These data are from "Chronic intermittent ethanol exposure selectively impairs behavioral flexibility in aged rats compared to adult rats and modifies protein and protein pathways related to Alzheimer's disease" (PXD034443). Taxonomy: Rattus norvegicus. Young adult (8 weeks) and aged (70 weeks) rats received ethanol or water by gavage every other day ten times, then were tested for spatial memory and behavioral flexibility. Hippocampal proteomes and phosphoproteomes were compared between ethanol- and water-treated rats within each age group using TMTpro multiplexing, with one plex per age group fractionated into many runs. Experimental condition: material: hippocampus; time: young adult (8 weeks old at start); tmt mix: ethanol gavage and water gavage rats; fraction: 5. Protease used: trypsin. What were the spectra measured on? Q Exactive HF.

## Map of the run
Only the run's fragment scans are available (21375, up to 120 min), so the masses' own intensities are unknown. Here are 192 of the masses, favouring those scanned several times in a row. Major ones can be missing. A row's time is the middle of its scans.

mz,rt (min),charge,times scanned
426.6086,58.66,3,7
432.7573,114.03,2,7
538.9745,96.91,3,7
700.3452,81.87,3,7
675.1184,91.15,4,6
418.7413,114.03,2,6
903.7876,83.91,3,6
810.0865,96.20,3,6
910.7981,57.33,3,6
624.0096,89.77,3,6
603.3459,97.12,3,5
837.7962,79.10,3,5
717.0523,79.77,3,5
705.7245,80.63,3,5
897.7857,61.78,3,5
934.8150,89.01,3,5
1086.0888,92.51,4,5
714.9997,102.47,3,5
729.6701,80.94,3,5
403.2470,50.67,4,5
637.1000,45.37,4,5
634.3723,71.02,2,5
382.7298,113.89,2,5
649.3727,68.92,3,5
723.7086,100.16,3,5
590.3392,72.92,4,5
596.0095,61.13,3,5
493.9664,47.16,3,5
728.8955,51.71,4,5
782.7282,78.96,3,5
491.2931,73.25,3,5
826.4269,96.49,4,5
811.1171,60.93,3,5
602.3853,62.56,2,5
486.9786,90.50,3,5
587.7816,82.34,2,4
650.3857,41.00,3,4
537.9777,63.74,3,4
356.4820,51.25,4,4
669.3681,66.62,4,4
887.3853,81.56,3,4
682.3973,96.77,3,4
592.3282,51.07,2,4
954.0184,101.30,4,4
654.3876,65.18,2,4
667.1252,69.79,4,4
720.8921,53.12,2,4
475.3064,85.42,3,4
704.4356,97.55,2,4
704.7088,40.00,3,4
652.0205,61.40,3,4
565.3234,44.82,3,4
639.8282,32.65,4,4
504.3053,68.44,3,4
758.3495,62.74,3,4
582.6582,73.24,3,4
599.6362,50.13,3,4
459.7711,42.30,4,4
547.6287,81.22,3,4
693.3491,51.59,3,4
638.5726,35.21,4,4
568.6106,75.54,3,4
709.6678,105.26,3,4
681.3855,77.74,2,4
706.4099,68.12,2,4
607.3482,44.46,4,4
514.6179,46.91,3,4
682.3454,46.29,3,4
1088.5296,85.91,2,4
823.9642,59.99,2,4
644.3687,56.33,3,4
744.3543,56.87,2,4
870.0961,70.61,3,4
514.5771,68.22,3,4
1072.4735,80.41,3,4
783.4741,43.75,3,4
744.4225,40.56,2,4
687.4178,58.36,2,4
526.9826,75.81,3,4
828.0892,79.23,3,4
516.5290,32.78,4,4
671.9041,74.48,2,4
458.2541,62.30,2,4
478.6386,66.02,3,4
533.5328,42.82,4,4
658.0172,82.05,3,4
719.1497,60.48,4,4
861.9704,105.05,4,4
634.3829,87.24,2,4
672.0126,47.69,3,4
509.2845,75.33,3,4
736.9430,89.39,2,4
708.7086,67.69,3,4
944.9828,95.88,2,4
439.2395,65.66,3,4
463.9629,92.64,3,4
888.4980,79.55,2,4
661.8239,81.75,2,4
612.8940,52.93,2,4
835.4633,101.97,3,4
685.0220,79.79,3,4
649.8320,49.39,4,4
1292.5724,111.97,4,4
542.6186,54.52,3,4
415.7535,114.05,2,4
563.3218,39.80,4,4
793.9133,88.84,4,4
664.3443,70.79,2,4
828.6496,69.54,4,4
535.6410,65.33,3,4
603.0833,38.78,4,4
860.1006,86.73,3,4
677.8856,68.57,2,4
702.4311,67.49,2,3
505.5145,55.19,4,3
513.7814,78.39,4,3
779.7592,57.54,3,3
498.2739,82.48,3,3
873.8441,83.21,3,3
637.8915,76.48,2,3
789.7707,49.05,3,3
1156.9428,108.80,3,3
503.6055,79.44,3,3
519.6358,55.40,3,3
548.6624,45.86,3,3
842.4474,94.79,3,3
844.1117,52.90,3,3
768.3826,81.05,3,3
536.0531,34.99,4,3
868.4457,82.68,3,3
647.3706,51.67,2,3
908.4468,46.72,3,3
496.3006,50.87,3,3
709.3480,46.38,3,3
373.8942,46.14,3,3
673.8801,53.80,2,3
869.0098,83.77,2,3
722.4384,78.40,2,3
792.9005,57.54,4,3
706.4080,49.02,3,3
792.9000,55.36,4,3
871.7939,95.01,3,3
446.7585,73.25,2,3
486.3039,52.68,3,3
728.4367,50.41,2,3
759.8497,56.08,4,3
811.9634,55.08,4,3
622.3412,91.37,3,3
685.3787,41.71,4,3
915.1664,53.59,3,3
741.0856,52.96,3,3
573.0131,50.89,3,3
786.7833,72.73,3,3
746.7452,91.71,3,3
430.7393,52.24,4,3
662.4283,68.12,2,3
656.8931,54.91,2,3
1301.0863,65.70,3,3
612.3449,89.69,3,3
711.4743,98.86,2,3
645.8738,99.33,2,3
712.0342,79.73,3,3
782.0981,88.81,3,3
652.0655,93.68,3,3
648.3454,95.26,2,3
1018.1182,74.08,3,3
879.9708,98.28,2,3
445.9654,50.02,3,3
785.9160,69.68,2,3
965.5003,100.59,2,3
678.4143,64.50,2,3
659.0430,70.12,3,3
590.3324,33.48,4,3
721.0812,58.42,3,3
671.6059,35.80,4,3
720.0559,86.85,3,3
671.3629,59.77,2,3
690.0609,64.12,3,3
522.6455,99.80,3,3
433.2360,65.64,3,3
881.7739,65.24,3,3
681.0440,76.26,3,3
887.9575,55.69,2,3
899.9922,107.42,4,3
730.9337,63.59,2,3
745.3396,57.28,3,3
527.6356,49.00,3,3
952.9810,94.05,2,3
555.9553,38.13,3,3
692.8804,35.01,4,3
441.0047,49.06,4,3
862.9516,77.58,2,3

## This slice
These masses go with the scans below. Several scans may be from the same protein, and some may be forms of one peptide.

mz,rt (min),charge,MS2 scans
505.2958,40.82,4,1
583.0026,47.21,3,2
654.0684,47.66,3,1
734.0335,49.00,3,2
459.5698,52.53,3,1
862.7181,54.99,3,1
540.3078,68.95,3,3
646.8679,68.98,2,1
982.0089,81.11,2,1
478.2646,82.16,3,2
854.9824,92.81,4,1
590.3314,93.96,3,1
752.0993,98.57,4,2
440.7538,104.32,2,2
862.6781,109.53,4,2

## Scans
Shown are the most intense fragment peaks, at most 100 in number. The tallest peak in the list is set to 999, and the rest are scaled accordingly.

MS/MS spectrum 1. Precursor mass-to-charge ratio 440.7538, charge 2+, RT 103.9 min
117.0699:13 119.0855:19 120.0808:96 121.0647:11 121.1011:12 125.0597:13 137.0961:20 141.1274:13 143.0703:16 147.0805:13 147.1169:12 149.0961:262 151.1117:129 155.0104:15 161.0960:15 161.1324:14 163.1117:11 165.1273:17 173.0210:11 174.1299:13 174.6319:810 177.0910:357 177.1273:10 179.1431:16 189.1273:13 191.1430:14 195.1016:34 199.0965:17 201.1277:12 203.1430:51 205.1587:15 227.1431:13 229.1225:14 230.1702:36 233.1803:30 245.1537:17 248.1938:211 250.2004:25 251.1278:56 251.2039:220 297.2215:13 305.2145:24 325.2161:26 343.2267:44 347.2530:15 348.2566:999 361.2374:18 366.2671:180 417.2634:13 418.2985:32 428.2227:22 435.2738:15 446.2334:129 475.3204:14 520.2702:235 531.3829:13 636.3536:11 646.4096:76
First choice: unknown

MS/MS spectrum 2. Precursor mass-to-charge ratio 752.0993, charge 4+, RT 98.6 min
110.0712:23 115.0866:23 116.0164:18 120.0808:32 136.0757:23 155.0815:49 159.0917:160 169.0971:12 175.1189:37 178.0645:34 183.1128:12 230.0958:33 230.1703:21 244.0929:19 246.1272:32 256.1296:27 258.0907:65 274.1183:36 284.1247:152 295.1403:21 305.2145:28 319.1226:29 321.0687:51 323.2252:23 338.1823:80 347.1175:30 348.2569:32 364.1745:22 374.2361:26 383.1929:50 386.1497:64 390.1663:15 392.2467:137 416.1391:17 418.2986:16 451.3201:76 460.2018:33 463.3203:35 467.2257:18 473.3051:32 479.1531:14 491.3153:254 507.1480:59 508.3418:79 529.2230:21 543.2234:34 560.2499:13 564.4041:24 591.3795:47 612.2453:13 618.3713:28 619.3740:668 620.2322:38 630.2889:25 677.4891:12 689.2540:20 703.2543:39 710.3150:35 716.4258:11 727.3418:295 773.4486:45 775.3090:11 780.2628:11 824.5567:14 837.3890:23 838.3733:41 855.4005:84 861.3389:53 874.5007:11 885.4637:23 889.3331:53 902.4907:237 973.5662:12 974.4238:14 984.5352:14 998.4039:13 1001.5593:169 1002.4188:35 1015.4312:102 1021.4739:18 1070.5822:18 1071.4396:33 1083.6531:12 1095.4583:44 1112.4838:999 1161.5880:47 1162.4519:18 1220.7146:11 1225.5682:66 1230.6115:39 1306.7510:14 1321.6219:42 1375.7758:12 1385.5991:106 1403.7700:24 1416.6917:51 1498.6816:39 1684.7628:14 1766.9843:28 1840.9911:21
First choice: (+304.21)-SVQPGEVC(+57.02)C(+57.02)WLC(+57.02)IPC(+57.02)QPYEYR - 99%
From: Metabotropic glutamate receptor 2 (Grm2, P31421)
Peaks accounted for: {"imm(Y)": 136.0757, "PG internal": 155.0815, "imm(W)": 159.0917, "y1": 175.1189, "PC(+57.02)-CO internal": 230.0958, "PC(+57.02) internal": 258.0907, "PGE internal": 284.1247, "cleaved tag": 305.2145, "C(+57.02)W-CO internal": 319.1226, "C(+57.02)C(+57.02) internal": 321.0687, "y2": 338.1823, "C(+57.02)W internal": 347.1175, "y5 2+": 364.1745, "PGEV internal": 383.1929, "PC(+57.02)Q internal": 386.1497, "PYE internal": 390.1663, "b1": 392.2467, "C(+57.02)WL internal": 460.2018, "a2": 463.3203, "y3": 467.2257, "b2-H2O": 473.3051, "b2": 491.3153, "C(+57.02)C(+57.02)W internal": 507.1480, "PGEVC(+57.02) internal": 543.2234, "a3": 591.3795, "b3": 619.3740, "C(+57.02)C(+57.02)WL internal": 620.2322, "y4": 630.2889, "PGEVC(+57.02)C(+57.02) internal": 703.2543, "y5-NH3": 710.3150, "b4": 716.4258, "y5": 727.3418, "b5": 773.4486, "PC(+57.02)QPYE internal": 775.3090, "y6-H2O": 837.3890, "y6-NH3": 838.3733, "y6": 855.4005, "a6": 874.5007, "b6-NH3": 885.4637, "b6": 902.4907, "a7": 973.5662, "b7-NH3": 984.5352, "y7-NH3": 998.4039, "b7": 1001.5593, "y7": 1015.4312, "y8-NH3": 1095.4583, "y8": 1112.4838, "b8": 1161.5880, "y9": 1225.5682, "b9": 1321.6219, "y10": 1385.5991, "y11": 1498.6816, "y12": 1684.7628}

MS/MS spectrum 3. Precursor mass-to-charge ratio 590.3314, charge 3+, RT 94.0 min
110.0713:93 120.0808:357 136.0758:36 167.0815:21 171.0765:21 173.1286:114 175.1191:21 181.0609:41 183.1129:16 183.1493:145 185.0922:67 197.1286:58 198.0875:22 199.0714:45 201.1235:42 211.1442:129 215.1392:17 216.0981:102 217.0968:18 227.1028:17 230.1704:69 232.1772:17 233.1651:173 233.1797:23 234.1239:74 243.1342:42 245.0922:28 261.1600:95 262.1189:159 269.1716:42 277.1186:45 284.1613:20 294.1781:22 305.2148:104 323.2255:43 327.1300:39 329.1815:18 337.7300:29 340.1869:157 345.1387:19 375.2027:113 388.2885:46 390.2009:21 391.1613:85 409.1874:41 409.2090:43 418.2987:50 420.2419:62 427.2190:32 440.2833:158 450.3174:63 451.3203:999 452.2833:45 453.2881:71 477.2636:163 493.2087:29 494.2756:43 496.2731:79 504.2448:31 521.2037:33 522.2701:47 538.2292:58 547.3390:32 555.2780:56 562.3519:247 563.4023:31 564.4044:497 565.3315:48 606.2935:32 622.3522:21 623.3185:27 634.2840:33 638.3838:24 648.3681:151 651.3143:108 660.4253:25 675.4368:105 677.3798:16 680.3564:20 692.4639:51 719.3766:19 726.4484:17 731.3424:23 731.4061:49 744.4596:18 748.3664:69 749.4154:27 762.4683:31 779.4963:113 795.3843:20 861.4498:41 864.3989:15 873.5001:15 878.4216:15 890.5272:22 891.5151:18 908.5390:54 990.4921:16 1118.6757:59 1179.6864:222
First choice: IFNFEPLESQIK(+304.21) - 99%
From: Ubiquitin-like modifier activating enzyme 6 (Uba6, A0ABK0LTY5)
Peaks accounted for: {"imm(F)": 120.0808, "PL-CO internal": 183.1493, "SQ-H2O internal": 198.0875, "PL internal": 211.1442, "LE-CO internal": 215.1392, "SQ internal": 216.0981, "EP internal": 227.1028, "a2": 233.1651, "FN-CO internal": 234.1239, "LE internal": 243.1342, "b2": 261.1600, "FN internal": 262.1189, "FE internal": 277.1186, "cleaved tag": 305.2148, "ESQ-H2O internal": 327.1300, "SQI internal": 329.1815, "EPL internal": 340.1869, "ESQ internal": 345.1387, "b3": 375.2027, "NFE internal": 391.1613, "FNF internal": 409.1874, "PLES internal": 427.2190, "y1": 451.3203, "a4": 494.2756, "b4": 522.2701, "FNFE internal": 538.2292, "PLESQ internal": 555.2780, "y2": 564.4044, "a5": 623.3185, "b5-NH3": 634.2840, "b5": 651.3143, "y3-NH3": 675.4368, "y3": 692.4639, "b6-NH3": 731.3424, "b6": 748.3664, "y4-NH3": 762.4683, "y4": 779.4963, "b7": 861.4498, "y5-H2O": 890.5272, "y5-NH3": 891.5151, "y5": 908.5390, "b8": 990.4921, "y7": 1118.6757}

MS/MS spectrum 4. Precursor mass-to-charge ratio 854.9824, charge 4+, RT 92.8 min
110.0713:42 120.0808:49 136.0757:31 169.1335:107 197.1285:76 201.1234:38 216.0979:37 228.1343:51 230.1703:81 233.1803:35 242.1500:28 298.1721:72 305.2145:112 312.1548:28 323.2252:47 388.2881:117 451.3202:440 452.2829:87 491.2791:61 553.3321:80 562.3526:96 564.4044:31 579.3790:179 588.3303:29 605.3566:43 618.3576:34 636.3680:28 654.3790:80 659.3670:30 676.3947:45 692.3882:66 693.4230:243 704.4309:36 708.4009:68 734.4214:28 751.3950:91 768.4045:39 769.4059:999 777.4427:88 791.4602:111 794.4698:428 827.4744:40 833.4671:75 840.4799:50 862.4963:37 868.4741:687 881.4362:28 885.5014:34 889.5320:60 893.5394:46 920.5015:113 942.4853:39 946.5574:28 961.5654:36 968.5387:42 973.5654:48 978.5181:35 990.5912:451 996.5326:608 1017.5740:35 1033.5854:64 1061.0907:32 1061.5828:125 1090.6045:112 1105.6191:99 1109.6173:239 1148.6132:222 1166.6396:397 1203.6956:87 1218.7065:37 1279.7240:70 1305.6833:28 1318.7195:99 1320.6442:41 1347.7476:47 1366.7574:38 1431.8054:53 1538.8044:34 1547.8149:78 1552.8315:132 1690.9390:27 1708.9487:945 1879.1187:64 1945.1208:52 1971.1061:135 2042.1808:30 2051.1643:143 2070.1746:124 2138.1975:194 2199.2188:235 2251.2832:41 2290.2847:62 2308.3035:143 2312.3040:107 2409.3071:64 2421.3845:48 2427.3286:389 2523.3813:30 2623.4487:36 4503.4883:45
First choice: (+304.21)-FTTDVQLGISGDK(+304.21)VEIDPVTNQK(+304.21) - 99%
From: Target of rapamycin complex 2 subunit MAPKAP1 (Mapkap1, Q6AYF1)
Peaks accounted for: {"imm(F)": 120.0808, "PV-CO internal": 169.1335, "PV internal": 197.1285, "IS internal": 201.1234, "TN internal": 216.0979, "VQ internal": 228.1343, "QL internal": 242.1500, "cleaved tag": 305.2145, "DPV internal": 312.1548, "y1": 451.3202, "b1": 452.2829, "b2": 553.3321, "y2-NH3": 562.3526, "y2": 579.3790, "GDK(+304.21) internal": 605.3566, "b3-H2O": 636.3680, "b3": 654.3790, "y3-NH3": 676.3947, "SGDK(+304.21) internal": 692.3882, "y3": 693.4230, "GDK(+304.21)V internal": 704.4309, "b4-H2O": 751.3950, "b4": 769.4059, "y4-NH3": 777.4427, "y4": 794.4698, "a5": 840.4799, "b5": 868.4741, "y5": 893.5394, "a6": 968.5387, "y6-NH3": 973.5654, "b6-H2O": 978.5181, "y6": 990.5912, "b6": 996.5326, "y13-NH3 2+": 1017.5740, "y14-NH3 2+": 1061.0907, "y7": 1105.6191, "b7": 1109.6173, "b8": 1166.6396, "y8": 1218.7065, "b9": 1279.7240, "y9": 1347.7476, "b10": 1366.7574, "b12": 1538.8044, "y11": 1879.1187, "b13": 1971.1061, "a14": 2042.1808, "y13": 2051.1643, "b14": 2070.1746, "y14": 2138.1975, "b15": 2199.2188, "y15": 2251.2832, "y16-H2O": 2290.2847, "y16": 2308.3035, "b16": 2312.3040, "b17-H2O": 2409.3071, "y17": 2421.3845, "b17": 2427.3286, "b19": 2623.4487}

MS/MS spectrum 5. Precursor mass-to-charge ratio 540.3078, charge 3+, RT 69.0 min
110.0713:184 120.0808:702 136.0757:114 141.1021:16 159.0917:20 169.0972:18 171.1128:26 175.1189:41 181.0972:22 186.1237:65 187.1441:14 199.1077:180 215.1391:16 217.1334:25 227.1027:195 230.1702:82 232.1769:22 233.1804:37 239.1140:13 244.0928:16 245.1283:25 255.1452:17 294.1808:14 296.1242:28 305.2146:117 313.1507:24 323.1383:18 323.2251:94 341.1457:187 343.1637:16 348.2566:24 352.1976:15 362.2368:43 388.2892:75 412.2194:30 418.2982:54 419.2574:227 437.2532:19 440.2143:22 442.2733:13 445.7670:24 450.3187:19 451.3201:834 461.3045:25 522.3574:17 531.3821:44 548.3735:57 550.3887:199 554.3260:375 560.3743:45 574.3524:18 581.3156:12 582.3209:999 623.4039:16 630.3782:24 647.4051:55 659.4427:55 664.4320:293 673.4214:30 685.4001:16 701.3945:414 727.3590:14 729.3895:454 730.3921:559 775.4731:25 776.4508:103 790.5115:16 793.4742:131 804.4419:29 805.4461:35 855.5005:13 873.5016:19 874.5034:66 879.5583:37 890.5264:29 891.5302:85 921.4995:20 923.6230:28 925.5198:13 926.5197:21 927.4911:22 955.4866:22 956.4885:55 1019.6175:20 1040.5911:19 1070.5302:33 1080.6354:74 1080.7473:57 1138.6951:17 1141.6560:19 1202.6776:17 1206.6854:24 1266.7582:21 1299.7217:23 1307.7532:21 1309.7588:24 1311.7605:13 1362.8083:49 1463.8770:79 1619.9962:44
First choice: (+304.21)-GGYFPENVK(+304.21) - 99%
From: Protein flightless-1 homolog (Flii, Q5RKI5)
Peaks accounted for: {"imm(F)": 120.0808, "imm(Y)": 136.0757, "PE-CO internal": 199.1077, "FP-CO internal": 217.1334, "PE internal": 227.1027, "EN internal": 244.0928, "FP internal": 245.1283, "cleaved tag": 305.2146, "PEN internal": 341.1457, "ENV internal": 343.1637, "b1": 362.2368, "b2": 419.2574, "y5-NH3 2+": 437.2532, "PENV internal": 440.2143, "y5 2+": 445.7670, "y1": 451.3201, "y2": 550.3887, "a3": 554.3260, "b3": 582.3209, "y3-NH3": 647.4051, "y3": 664.4320, "a4": 701.3945, "b4": 729.3895, "y4-NH3": 776.4508, "y4": 793.4742, "y5-NH3": 873.5016, "y5": 890.5264, "a6": 927.4911, "b6": 955.4866}

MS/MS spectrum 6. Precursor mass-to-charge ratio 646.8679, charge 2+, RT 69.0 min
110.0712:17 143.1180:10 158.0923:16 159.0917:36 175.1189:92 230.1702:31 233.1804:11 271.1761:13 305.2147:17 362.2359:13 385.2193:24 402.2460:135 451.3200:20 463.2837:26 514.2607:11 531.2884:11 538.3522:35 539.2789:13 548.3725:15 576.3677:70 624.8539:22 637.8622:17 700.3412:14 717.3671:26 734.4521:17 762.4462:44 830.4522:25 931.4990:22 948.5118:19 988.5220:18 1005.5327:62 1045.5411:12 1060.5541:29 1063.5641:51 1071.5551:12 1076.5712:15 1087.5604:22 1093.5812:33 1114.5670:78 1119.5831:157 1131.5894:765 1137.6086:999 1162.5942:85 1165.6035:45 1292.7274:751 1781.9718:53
First choice: (+304.21)-GTLWEGGIR - 99%
From: Arylsulfatase B (Arsb, P50430)
Peaks accounted for: {"y1-NH3": 158.0923, "imm(W)": 159.0917, "y1": 175.1189, "y2-NH3": 271.1761, "cleaved tag": 305.2147, "b1": 362.2359, "y4-NH3": 385.2193, "y4": 402.2460, "b2": 463.2837, "y5-NH3": 514.2607, "y5": 531.2884, "a3": 548.3725, "b3": 576.3677, "precursor-H2O 2+": 637.8622, "y6-NH3": 700.3412, "y6": 717.3671, "a4": 734.4521, "b4": 762.4462, "y7": 830.4522, "y8": 931.4990, "b6": 948.5118, "b7": 1005.5327, "precursor": 1292.7274}

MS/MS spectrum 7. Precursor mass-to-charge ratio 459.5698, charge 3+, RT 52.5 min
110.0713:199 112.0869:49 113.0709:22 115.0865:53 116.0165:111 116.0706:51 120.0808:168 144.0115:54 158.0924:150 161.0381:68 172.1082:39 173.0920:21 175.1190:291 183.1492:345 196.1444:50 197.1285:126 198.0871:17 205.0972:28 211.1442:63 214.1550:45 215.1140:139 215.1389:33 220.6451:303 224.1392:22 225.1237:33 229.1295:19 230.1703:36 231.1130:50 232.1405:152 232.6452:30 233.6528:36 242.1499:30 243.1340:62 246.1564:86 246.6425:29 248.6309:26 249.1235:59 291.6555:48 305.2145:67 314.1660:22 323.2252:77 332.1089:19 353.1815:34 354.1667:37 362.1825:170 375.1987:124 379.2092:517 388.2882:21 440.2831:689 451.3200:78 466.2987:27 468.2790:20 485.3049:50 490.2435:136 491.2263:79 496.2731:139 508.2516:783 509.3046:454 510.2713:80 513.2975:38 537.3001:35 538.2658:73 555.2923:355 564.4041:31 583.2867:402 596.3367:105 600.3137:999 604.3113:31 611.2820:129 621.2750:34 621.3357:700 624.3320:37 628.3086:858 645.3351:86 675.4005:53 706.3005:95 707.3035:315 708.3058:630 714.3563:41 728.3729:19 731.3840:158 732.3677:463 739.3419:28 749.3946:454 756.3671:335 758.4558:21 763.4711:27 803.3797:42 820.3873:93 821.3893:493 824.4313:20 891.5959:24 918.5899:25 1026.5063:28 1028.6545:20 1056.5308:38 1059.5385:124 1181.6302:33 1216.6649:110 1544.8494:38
First choice: (+304.21)-C(+57.02)YQLEFGR - 99%
From: Annexin (Anxa7, F7F6D1)
Peaks accounted for: {"imm(R-NH3)": 112.0869, "imm(F)": 120.0808, "y1-NH3": 158.0924, "y1": 175.1190, "FG internal": 205.0972, "QL-CO internal": 214.1550, "y2-NH3": 215.1140, "LE-CO internal": 215.1389, "LE-H2O internal": 225.1237, "y2": 232.1405, "QL internal": 242.1499, "LE internal": 243.1340, "cleaved tag": 305.2145, "y3-NH3": 362.1825, "y6 2+": 375.1987, "y3": 379.2092, "y4-H2O": 490.2435, "y4-NH3": 491.2263, "y4": 508.2516, "a2": 600.3137, "y5-NH3": 604.3113, "y5": 621.3357, "b2": 628.3086, "a3": 728.3729, "y6-H2O": 731.3840, "y6-NH3": 732.3677, "b3-NH3": 739.3419, "y6": 749.3946, "b3": 756.3671}

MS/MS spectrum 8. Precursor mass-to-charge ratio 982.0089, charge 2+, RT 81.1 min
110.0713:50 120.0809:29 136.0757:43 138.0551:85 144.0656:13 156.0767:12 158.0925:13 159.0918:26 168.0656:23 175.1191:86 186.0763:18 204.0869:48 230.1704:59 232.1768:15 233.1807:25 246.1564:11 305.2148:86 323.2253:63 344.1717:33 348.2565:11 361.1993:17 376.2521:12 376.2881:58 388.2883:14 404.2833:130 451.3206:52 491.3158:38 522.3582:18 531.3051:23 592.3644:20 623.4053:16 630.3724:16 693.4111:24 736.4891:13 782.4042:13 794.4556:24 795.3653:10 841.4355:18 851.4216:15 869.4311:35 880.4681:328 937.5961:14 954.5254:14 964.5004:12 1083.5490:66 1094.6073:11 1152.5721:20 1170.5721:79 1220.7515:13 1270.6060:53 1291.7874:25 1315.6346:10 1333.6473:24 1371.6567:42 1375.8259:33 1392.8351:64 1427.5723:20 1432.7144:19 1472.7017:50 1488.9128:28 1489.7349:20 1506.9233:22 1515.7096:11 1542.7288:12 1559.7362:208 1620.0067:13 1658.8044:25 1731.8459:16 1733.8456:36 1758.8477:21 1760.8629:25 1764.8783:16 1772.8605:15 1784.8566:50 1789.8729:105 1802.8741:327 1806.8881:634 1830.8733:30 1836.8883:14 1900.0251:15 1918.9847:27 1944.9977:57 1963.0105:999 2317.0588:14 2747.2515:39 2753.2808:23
First choice: (+304.21)-VSTTTSSDSYVGLWR - 99%
From: FRY like transcription coactivator (Fryl, D3ZQY4)
Peaks accounted for: {"imm(Y)": 136.0757, "y1-NH3": 158.0925, "imm(W)": 159.0918, "y1": 175.1191, "cleaved tag": 305.2148, "y2-NH3": 344.1717, "y2": 361.1993, "a1": 376.2881, "b1": 404.2833, "b2": 491.3158, "y4": 531.3051, "b3": 592.3644, "y5": 630.3724, "b4": 693.4111, "b5": 794.4556, "y7": 880.4681, "b8": 1083.5490, "b9-H2O": 1152.5721, "b9": 1170.5721, "y11": 1270.6060, "b10-H2O": 1315.6346, "b10": 1333.6473, "y12": 1371.6567, "b11": 1432.7144, "y13": 1472.7017, "b12": 1489.7349, "y14": 1559.7362, "precursor": 1963.0105}

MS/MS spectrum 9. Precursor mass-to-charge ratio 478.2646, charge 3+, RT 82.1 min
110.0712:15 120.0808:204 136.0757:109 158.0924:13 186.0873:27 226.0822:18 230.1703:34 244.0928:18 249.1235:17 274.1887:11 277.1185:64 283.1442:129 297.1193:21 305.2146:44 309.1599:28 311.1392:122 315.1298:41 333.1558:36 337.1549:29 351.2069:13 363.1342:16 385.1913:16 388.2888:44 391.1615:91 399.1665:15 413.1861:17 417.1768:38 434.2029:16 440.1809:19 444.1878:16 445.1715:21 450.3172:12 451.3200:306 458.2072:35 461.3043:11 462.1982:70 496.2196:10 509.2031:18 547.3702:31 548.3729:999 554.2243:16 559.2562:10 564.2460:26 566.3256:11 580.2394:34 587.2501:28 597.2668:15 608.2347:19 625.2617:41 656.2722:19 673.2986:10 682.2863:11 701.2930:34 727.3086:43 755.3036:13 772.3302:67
First choice: FYFENALPK(+304.21) - 99%
From: Calcium/calmodulin-dependent protein kinase type II subunit delta (Camk2d, P15791)
Peaks accounted for: {"imm(F)": 120.0808, "imm(Y)": 136.0757, "NA-CO internal": 158.0924, "NA internal": 186.0873, "EN-H2O internal": 226.0822, "EN internal": 244.0928, "FE-CO internal": 249.1235, "FE internal": 277.1185, "a2": 283.1442, "ENA-H2O internal": 297.1193, "cleaved tag": 305.2146, "b2": 311.1392, "ENA internal": 315.1298, "FEN internal": 391.1615, "YFE internal": 440.1809, "y1": 451.3200, "b3": 458.2072, "FENA internal": 462.1982, "y2": 548.3729, "YFEN internal": 554.2243, "a4": 559.2562, "b4": 587.2501, "a5": 673.2986, "b5": 701.2930, "b6-NH3": 755.3036, "b6": 772.3302}

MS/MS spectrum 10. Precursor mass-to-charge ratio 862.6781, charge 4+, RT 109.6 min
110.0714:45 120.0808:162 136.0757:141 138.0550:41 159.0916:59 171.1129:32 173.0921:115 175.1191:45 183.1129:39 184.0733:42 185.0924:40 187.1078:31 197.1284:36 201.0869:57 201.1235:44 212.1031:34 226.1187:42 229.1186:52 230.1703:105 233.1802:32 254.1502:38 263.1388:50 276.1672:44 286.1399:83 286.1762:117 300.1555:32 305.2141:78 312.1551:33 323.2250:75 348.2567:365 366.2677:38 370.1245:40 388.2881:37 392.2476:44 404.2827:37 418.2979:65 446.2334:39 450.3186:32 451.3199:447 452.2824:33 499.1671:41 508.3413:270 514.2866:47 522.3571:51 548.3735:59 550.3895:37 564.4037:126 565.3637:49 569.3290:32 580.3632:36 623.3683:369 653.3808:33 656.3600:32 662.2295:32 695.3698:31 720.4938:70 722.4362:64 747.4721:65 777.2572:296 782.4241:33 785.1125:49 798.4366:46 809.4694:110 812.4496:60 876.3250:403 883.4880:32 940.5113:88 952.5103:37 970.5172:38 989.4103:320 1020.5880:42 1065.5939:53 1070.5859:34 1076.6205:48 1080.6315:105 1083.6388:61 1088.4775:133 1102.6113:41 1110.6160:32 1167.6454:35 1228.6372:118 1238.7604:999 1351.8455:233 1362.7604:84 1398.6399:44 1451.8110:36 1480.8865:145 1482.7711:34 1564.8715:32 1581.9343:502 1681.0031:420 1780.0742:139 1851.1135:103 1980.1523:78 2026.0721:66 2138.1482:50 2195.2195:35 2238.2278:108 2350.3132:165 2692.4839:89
First choice: no confident match

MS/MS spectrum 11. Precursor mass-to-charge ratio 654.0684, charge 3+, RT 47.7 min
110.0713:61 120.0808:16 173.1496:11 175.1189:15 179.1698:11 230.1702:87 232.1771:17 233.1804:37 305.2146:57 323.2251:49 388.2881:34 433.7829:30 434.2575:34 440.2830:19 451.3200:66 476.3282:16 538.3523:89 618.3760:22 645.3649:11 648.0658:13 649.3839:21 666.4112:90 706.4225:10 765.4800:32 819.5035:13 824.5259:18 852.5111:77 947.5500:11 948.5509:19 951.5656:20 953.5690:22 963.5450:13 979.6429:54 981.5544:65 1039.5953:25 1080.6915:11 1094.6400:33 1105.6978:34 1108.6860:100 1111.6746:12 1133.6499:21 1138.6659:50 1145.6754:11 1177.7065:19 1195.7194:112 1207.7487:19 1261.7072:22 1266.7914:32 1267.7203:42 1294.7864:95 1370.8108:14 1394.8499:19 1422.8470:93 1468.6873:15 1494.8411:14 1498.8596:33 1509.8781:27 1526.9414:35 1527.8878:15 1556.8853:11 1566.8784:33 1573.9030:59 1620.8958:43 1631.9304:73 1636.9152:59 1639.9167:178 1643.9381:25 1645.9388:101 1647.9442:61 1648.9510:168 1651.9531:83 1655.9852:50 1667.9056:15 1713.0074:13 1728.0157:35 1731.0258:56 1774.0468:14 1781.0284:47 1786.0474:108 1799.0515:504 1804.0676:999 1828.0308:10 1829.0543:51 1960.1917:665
First choice: (+304.21)-EK(+304.21)IESVQSK(+304.21) - 99%
From: FRY like transcription coactivator (Fryl, D3ZQY4)
Peaks accounted for: {"cleaved tag": 305.2146, "b2 2+": 433.7829, "b1": 434.2575, "y1": 451.3200, "y2": 538.3523, "precursor-H2O 3+": 648.0658, "y3-NH3": 649.3839, "y3": 666.4112, "y4": 765.4800, "y5": 852.5111, "y6-H2O": 963.5450, "b3": 979.6429, "y6": 981.5544, "a4": 1080.6915, "y7": 1094.6400, "b4": 1108.6860, "b5-H2O": 1177.7065, "b5": 1195.7194, "a6": 1266.7914, "b6": 1294.7864, "a7": 1394.8499, "b7": 1422.8470, "b8": 1509.8781, "y8": 1526.9414, "precursor": 1960.1917}

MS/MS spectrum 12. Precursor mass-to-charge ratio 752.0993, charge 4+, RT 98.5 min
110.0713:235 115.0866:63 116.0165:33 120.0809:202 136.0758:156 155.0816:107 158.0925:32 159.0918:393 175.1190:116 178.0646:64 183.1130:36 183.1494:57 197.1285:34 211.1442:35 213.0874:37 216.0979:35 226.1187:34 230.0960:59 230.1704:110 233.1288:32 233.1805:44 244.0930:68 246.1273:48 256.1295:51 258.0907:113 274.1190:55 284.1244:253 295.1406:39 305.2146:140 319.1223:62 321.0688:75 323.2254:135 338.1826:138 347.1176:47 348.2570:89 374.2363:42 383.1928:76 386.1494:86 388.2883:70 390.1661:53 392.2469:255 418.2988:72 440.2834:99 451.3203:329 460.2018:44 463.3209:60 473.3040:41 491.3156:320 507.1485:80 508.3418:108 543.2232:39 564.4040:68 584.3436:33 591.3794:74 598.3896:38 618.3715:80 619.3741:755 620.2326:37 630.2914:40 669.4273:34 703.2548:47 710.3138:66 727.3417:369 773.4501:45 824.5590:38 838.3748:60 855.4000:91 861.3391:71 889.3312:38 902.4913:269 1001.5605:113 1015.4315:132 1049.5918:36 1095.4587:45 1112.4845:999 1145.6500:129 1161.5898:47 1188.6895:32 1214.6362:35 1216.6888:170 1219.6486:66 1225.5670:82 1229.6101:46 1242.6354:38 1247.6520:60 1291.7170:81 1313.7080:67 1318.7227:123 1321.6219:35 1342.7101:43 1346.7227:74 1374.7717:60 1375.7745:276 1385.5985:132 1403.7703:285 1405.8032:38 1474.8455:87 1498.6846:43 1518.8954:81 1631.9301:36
The same precursor as scan 2 and at about the same time. Shared peaks include scan 2's y4, y5, y6, y7, y8, y9, y10 and y11.
First choice: (+304.21)-SVQPGEVC(+57.02)C(+57.02)WLC(+57.02)IPC(+57.02)QPYEYR - 99%
From: Metabotropic glutamate receptor 2 (Grm2, P31421)
Peaks accounted for: {"imm(Y)": 136.0758, "PG internal": 155.0816, "y1-NH3": 158.0925, "imm(W)": 159.0918, "y1": 175.1190, "IP-CO internal": 183.1494, "IP internal": 211.1442, "QP internal": 226.1187, "PC(+57.02)-CO internal": 230.0960, "PC(+57.02) internal": 258.0907, "PGE internal": 284.1244, "cleaved tag": 305.2146, "C(+57.02)W-CO internal": 319.1223, "C(+57.02)C(+57.02) internal": 321.0688, "y2": 338.1826, "C(+57.02)W internal": 347.1176, "PGEV internal": 383.1928, "PC(+57.02)Q internal": 386.1494, "PYE internal": 390.1661, "b1": 392.2469, "C(+57.02)WL internal": 460.2018, "a2": 463.3209, "b2-H2O": 473.3040, "b2": 491.3156, "C(+57.02)C(+57.02)W internal": 507.1485, "PGEVC(+57.02) internal": 543.2232, "a3": 591.3794, "b3": 619.3741, "C(+57.02)C(+57.02)WL internal": 620.2326, "y4": 630.2914, "PGEVC(+57.02)C(+57.02) internal": 703.2548, "y5-NH3": 710.3138, "y5": 727.3417, "b5": 773.4501, "y6-NH3": 838.3748, "y6": 855.4000, "b6": 902.4913, "b7": 1001.5605, "y7": 1015.4315, "y8-NH3": 1095.4587, "y8": 1112.4845, "b8": 1161.5898, "y9": 1225.5670, "b9": 1321.6219, "y10": 1385.5985, "y11": 1498.6846}

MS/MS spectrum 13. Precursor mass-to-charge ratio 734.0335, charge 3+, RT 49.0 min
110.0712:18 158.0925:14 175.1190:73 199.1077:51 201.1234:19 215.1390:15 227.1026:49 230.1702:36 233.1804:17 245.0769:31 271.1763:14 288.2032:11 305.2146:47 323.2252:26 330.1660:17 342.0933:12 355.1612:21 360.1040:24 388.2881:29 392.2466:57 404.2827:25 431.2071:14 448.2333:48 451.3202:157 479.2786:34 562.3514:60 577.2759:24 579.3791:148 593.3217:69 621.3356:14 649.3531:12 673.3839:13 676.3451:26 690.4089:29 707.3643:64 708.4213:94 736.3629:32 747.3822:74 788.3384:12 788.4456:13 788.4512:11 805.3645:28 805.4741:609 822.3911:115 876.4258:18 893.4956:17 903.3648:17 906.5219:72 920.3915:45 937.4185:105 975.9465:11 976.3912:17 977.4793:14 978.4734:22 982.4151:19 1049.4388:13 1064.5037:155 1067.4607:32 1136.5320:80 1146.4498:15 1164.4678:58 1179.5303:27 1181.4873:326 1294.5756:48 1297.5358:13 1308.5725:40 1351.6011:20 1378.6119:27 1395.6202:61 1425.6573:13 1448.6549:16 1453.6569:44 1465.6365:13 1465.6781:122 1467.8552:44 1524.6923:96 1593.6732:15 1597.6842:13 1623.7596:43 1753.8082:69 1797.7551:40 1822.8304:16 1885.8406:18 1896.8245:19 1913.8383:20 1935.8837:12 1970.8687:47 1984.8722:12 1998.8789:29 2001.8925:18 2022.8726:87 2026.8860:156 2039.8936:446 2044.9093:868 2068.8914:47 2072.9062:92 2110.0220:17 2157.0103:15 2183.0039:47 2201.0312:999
First choice: (+304.21)-SSNNDDEDLTPEQK(+304.21) - 99%
From: Transcription factor 4 (Tcf4, Q62655)
Peaks accounted for: {"cleaved tag": 305.2146, "DLT internal": 330.1660, "DDE-H2O internal": 342.0933, "PEQ internal": 355.1612, "DDE internal": 360.1040, "b1": 392.2466, "y1": 451.3202, "b2": 479.2786, "y2-NH3": 562.3514, "y2": 579.3791, "b3": 593.3217, "y3-H2O": 690.4089, "b4": 707.3643, "y3": 708.4213, "y4-NH3": 788.4456, "b5-NH3": 805.3645, "y4": 805.4741, "b5": 822.3911, "y5": 906.5219, "b6-NH3": 920.3915, "b6": 937.4185, "b7-NH3": 1049.4388, "b8-NH3": 1164.4678, "b8": 1181.4873, "b9": 1294.5756, "b10": 1395.6202}

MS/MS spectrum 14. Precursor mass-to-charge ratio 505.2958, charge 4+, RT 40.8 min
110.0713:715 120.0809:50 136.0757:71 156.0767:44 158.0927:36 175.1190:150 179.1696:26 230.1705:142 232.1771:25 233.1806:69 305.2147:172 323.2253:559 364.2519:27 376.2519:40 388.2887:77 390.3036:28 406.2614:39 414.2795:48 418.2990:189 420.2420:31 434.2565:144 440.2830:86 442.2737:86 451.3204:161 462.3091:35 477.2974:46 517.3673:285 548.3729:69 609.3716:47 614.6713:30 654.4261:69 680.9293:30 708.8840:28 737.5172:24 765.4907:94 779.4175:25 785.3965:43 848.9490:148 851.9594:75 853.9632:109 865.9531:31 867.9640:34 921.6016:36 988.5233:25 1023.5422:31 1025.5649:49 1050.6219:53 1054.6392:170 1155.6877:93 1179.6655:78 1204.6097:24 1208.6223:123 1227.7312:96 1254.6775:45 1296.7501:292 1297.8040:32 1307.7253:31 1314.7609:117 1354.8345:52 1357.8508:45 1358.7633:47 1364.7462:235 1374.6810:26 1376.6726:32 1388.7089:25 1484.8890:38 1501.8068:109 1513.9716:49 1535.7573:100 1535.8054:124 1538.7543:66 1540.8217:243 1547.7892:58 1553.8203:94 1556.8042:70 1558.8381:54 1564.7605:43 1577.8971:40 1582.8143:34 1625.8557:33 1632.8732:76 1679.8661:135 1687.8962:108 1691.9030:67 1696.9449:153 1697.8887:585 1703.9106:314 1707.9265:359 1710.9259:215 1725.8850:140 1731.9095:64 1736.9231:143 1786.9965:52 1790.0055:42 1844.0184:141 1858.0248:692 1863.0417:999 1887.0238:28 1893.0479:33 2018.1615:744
First choice: (+304.21)-LVHGQEGLDSAK(+304.21)R - 99%
From: Tyrosine--tRNA ligase, mitochondrial (Yars2, Q5I0L3)
Peaks accounted for: {"imm(H)": 110.0713, "y1-NH3": 158.0927, "y1": 175.1190, "cleaved tag": 305.2147, "a1": 390.3036, "b1": 418.2990, "b2": 517.3673, "b3": 654.4261, "y4": 765.4907, "b7": 1025.5649, "y7": 1050.6219, "y8": 1179.6655, "y9": 1307.7253, "y10": 1364.7462, "y11": 1501.8068, "precursor": 2018.1615}

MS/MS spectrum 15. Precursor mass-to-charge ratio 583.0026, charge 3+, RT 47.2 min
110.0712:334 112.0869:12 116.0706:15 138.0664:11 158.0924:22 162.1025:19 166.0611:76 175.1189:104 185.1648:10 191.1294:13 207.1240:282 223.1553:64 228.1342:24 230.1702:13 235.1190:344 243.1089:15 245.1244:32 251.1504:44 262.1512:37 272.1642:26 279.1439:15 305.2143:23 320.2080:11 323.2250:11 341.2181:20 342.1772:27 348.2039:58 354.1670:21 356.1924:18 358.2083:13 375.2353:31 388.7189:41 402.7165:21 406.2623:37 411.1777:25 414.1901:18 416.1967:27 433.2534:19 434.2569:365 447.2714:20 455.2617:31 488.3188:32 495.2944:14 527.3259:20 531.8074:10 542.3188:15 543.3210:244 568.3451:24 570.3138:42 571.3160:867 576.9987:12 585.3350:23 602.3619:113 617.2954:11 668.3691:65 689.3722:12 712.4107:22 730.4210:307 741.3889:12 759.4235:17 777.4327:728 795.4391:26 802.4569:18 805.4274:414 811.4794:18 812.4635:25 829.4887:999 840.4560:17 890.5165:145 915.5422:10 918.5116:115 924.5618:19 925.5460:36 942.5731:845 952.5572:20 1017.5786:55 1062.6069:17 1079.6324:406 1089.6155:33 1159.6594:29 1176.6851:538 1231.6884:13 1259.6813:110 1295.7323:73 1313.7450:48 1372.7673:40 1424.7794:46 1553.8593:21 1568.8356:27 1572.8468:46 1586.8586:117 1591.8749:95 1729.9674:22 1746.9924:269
First choice: (+304.21)-EHPHIVQNLLSR - 99%
From: Arylsulfatase B (Arsb, P50430)
Peaks accounted for: {"imm(H)": 110.0712, "imm(R-NH3)": 112.0869, "y1-NH3": 158.0924, "y1": 175.1189, "HP-CO internal": 207.1240, "HI-CO internal": 223.1553, "VQ internal": 228.1342, "HP internal": 235.1190, "QN internal": 243.1089, "y2-NH3": 245.1244, "HI internal": 251.1504, "y2": 262.1512, "cleaved tag": 305.2143, "IVQ internal": 341.2181, "VQN internal": 342.1772, "PHI internal": 348.2039, "QNL internal": 356.1924, "y3-NH3": 358.2083, "y3": 375.2353, "a1": 406.2623, "b1": 434.2569, "PHIV internal": 447.2714, "IVQN internal": 455.2617, "y4": 488.3188, "y9-NH3 2+": 531.8074, "a2": 543.3210, "b2": 571.3160, "precursor-H2O 3+": 576.9987, "y5-NH3": 585.3350, "y5": 602.3619, "b3": 668.3691, "PHIVQN internal": 689.3722, "y6-H2O": 712.4107, "y6": 730.4210, "a4": 777.4327, "b4": 805.4274, "y7-H2O": 811.4794, "y7-NH3": 812.4635, "y7": 829.4887, "a5": 890.5165, "b5": 918.5116, "y8-H2O": 924.5618, "y8-NH3": 925.5460, "y8": 942.5731, "b6": 1017.5786, "y9-NH3": 1062.6069, "y9": 1079.6324, "y10-NH3": 1159.6594, "y10": 1176.6851, "a8": 1231.6884, "b8": 1259.6813, "y11-H2O": 1295.7323, "y11": 1313.7450, "b9": 1372.7673, "precursor": 1746.9924}

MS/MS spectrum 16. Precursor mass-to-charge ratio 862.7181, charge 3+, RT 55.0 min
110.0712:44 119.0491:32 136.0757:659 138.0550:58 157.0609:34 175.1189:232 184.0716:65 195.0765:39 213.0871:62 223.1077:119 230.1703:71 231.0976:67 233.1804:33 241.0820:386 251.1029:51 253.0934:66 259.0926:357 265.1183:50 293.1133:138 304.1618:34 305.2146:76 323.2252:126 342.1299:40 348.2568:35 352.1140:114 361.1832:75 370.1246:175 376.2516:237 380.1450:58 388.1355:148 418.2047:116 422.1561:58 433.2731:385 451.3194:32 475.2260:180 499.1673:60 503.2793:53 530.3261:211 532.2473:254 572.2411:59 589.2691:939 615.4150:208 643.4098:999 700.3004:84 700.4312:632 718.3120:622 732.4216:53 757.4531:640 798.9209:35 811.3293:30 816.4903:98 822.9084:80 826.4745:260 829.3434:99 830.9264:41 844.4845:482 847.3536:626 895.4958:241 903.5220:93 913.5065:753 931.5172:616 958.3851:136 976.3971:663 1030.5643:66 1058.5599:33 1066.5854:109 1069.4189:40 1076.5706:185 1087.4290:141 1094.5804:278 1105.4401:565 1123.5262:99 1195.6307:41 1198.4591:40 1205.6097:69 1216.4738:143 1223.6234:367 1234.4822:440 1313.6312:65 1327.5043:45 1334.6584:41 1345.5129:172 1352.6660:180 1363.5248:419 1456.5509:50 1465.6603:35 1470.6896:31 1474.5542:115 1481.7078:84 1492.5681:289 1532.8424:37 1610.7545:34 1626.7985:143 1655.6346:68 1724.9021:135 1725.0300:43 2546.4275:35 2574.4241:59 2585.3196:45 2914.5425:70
First choice: (+304.21)-AGPLGGSSYEEEEEEEGGGGGER - 99%
From: Nectin-1 (Nectin1, A6J3U6)
Peaks accounted for: {"imm(Y)": 136.0757, "y1": 175.1189, "SY-CO internal": 223.1077, "EE-CO internal": 231.0976, "EE-H2O internal": 241.0820, "SY internal": 251.1029, "EE internal": 259.0926, "YE-CO internal": 265.1183, "YE internal": 293.1133, "y2": 304.1618, "cleaved tag": 305.2146, "a1": 348.2568, "y3": 361.1832, "EEE-H2O internal": 370.1246, "b1": 376.2516, "SYE internal": 380.1450, "EEE internal": 388.1355, "y4": 418.2047, "YEE internal": 422.1561, "b2": 433.2731, "y5": 475.2260, "b3": 530.3261, "y6": 532.2473, "y7-NH3": 572.2411, "y7": 589.2691, "a4": 615.4150, "b4": 643.4098, "y8-H2O": 700.3004, "b5": 700.4312, "y8": 718.3120, "b6": 757.4531, "a7": 816.4903, "b7-H2O": 826.4745, "y9-H2O": 829.3434, "b7": 844.4845, "y9": 847.3536, "a8": 903.5220, "b8-H2O": 913.5065, "b8": 931.5172, "y10-H2O": 958.3851, "y10": 976.3971, "a9": 1066.5854, "b9-H2O": 1076.5706, "y11-H2O": 1087.4290, "b9": 1094.5804, "y11": 1105.4401, "a10": 1195.6307, "b10-H2O": 1205.6097, "y12-H2O": 1216.4738, "b10": 1223.6234, "y12": 1234.4822, "b11-H2O": 1334.6584, "y13-H2O": 1345.5129, "b11": 1352.6660, "y13": 1363.5248, "y14-H2O": 1474.5542, "b12": 1481.7078, "y14": 1492.5681, "b13": 1610.7545, "y15": 1655.6346}

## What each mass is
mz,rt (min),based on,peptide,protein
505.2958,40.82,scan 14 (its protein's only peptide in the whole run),(+304.21)-LVHGQEGLDSAK(+304.21)R,Yars2 (rests on one peptide)
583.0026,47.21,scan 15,(+304.21)-EHPHIVQNLLSR,Arsb
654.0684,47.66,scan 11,(+304.21)-EK(+304.21)IESVQSK(+304.21),Fryl
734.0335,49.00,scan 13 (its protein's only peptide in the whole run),(+304.21)-SSNNDDEDLTPEQK(+304.21),Tcf4 (rests on one peptide)
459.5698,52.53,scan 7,(+304.21)-C(+57.02)YQLEFGR,Anxa7
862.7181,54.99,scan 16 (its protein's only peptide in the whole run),(+304.21)-AGPLGGSSYEEEEEEEGGGGGER,Nectin1 (rests on one peptide)
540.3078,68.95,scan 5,(+304.21)-GGYFPENVK(+304.21),Flii
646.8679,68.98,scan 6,(+304.21)-GTLWEGGIR,Arsb
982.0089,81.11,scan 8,(+304.21)-VSTTTSSDSYVGLWR,Fryl
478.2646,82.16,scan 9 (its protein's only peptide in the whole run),FYFENALPK(+304.21),Camk2d (rests on one peptide)
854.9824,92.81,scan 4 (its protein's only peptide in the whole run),(+304.21)-FTTDVQLGISGDK(+304.21)VEIDPVTNQK(+304.21),Mapkap1 (rests on one peptide)
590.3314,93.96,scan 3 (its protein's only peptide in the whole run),IFNFEPLESQIK(+304.21),Uba6 (rests on one peptide)
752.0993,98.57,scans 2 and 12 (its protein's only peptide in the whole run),(+304.21)-SVQPGEVC(+57.02)C(+57.02)WLC(+57.02)IPC(+57.02)QPYEYR,Grm2 (rests on one peptide)
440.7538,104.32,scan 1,not assigned,-
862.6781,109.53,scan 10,not assigned,-

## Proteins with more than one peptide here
- Scans 6 and 15: 2 peptides of Arylsulfatase B (Arsb, P50430). These scans cover residues 314-322 and 485-496 of its 528 residues.
- Scans 8 and 11: 2 peptides of FRY like transcription coactivator (Fryl, D3ZQY4). These scans cover residues 963-977 and 2154-2162 of its 3118 residues.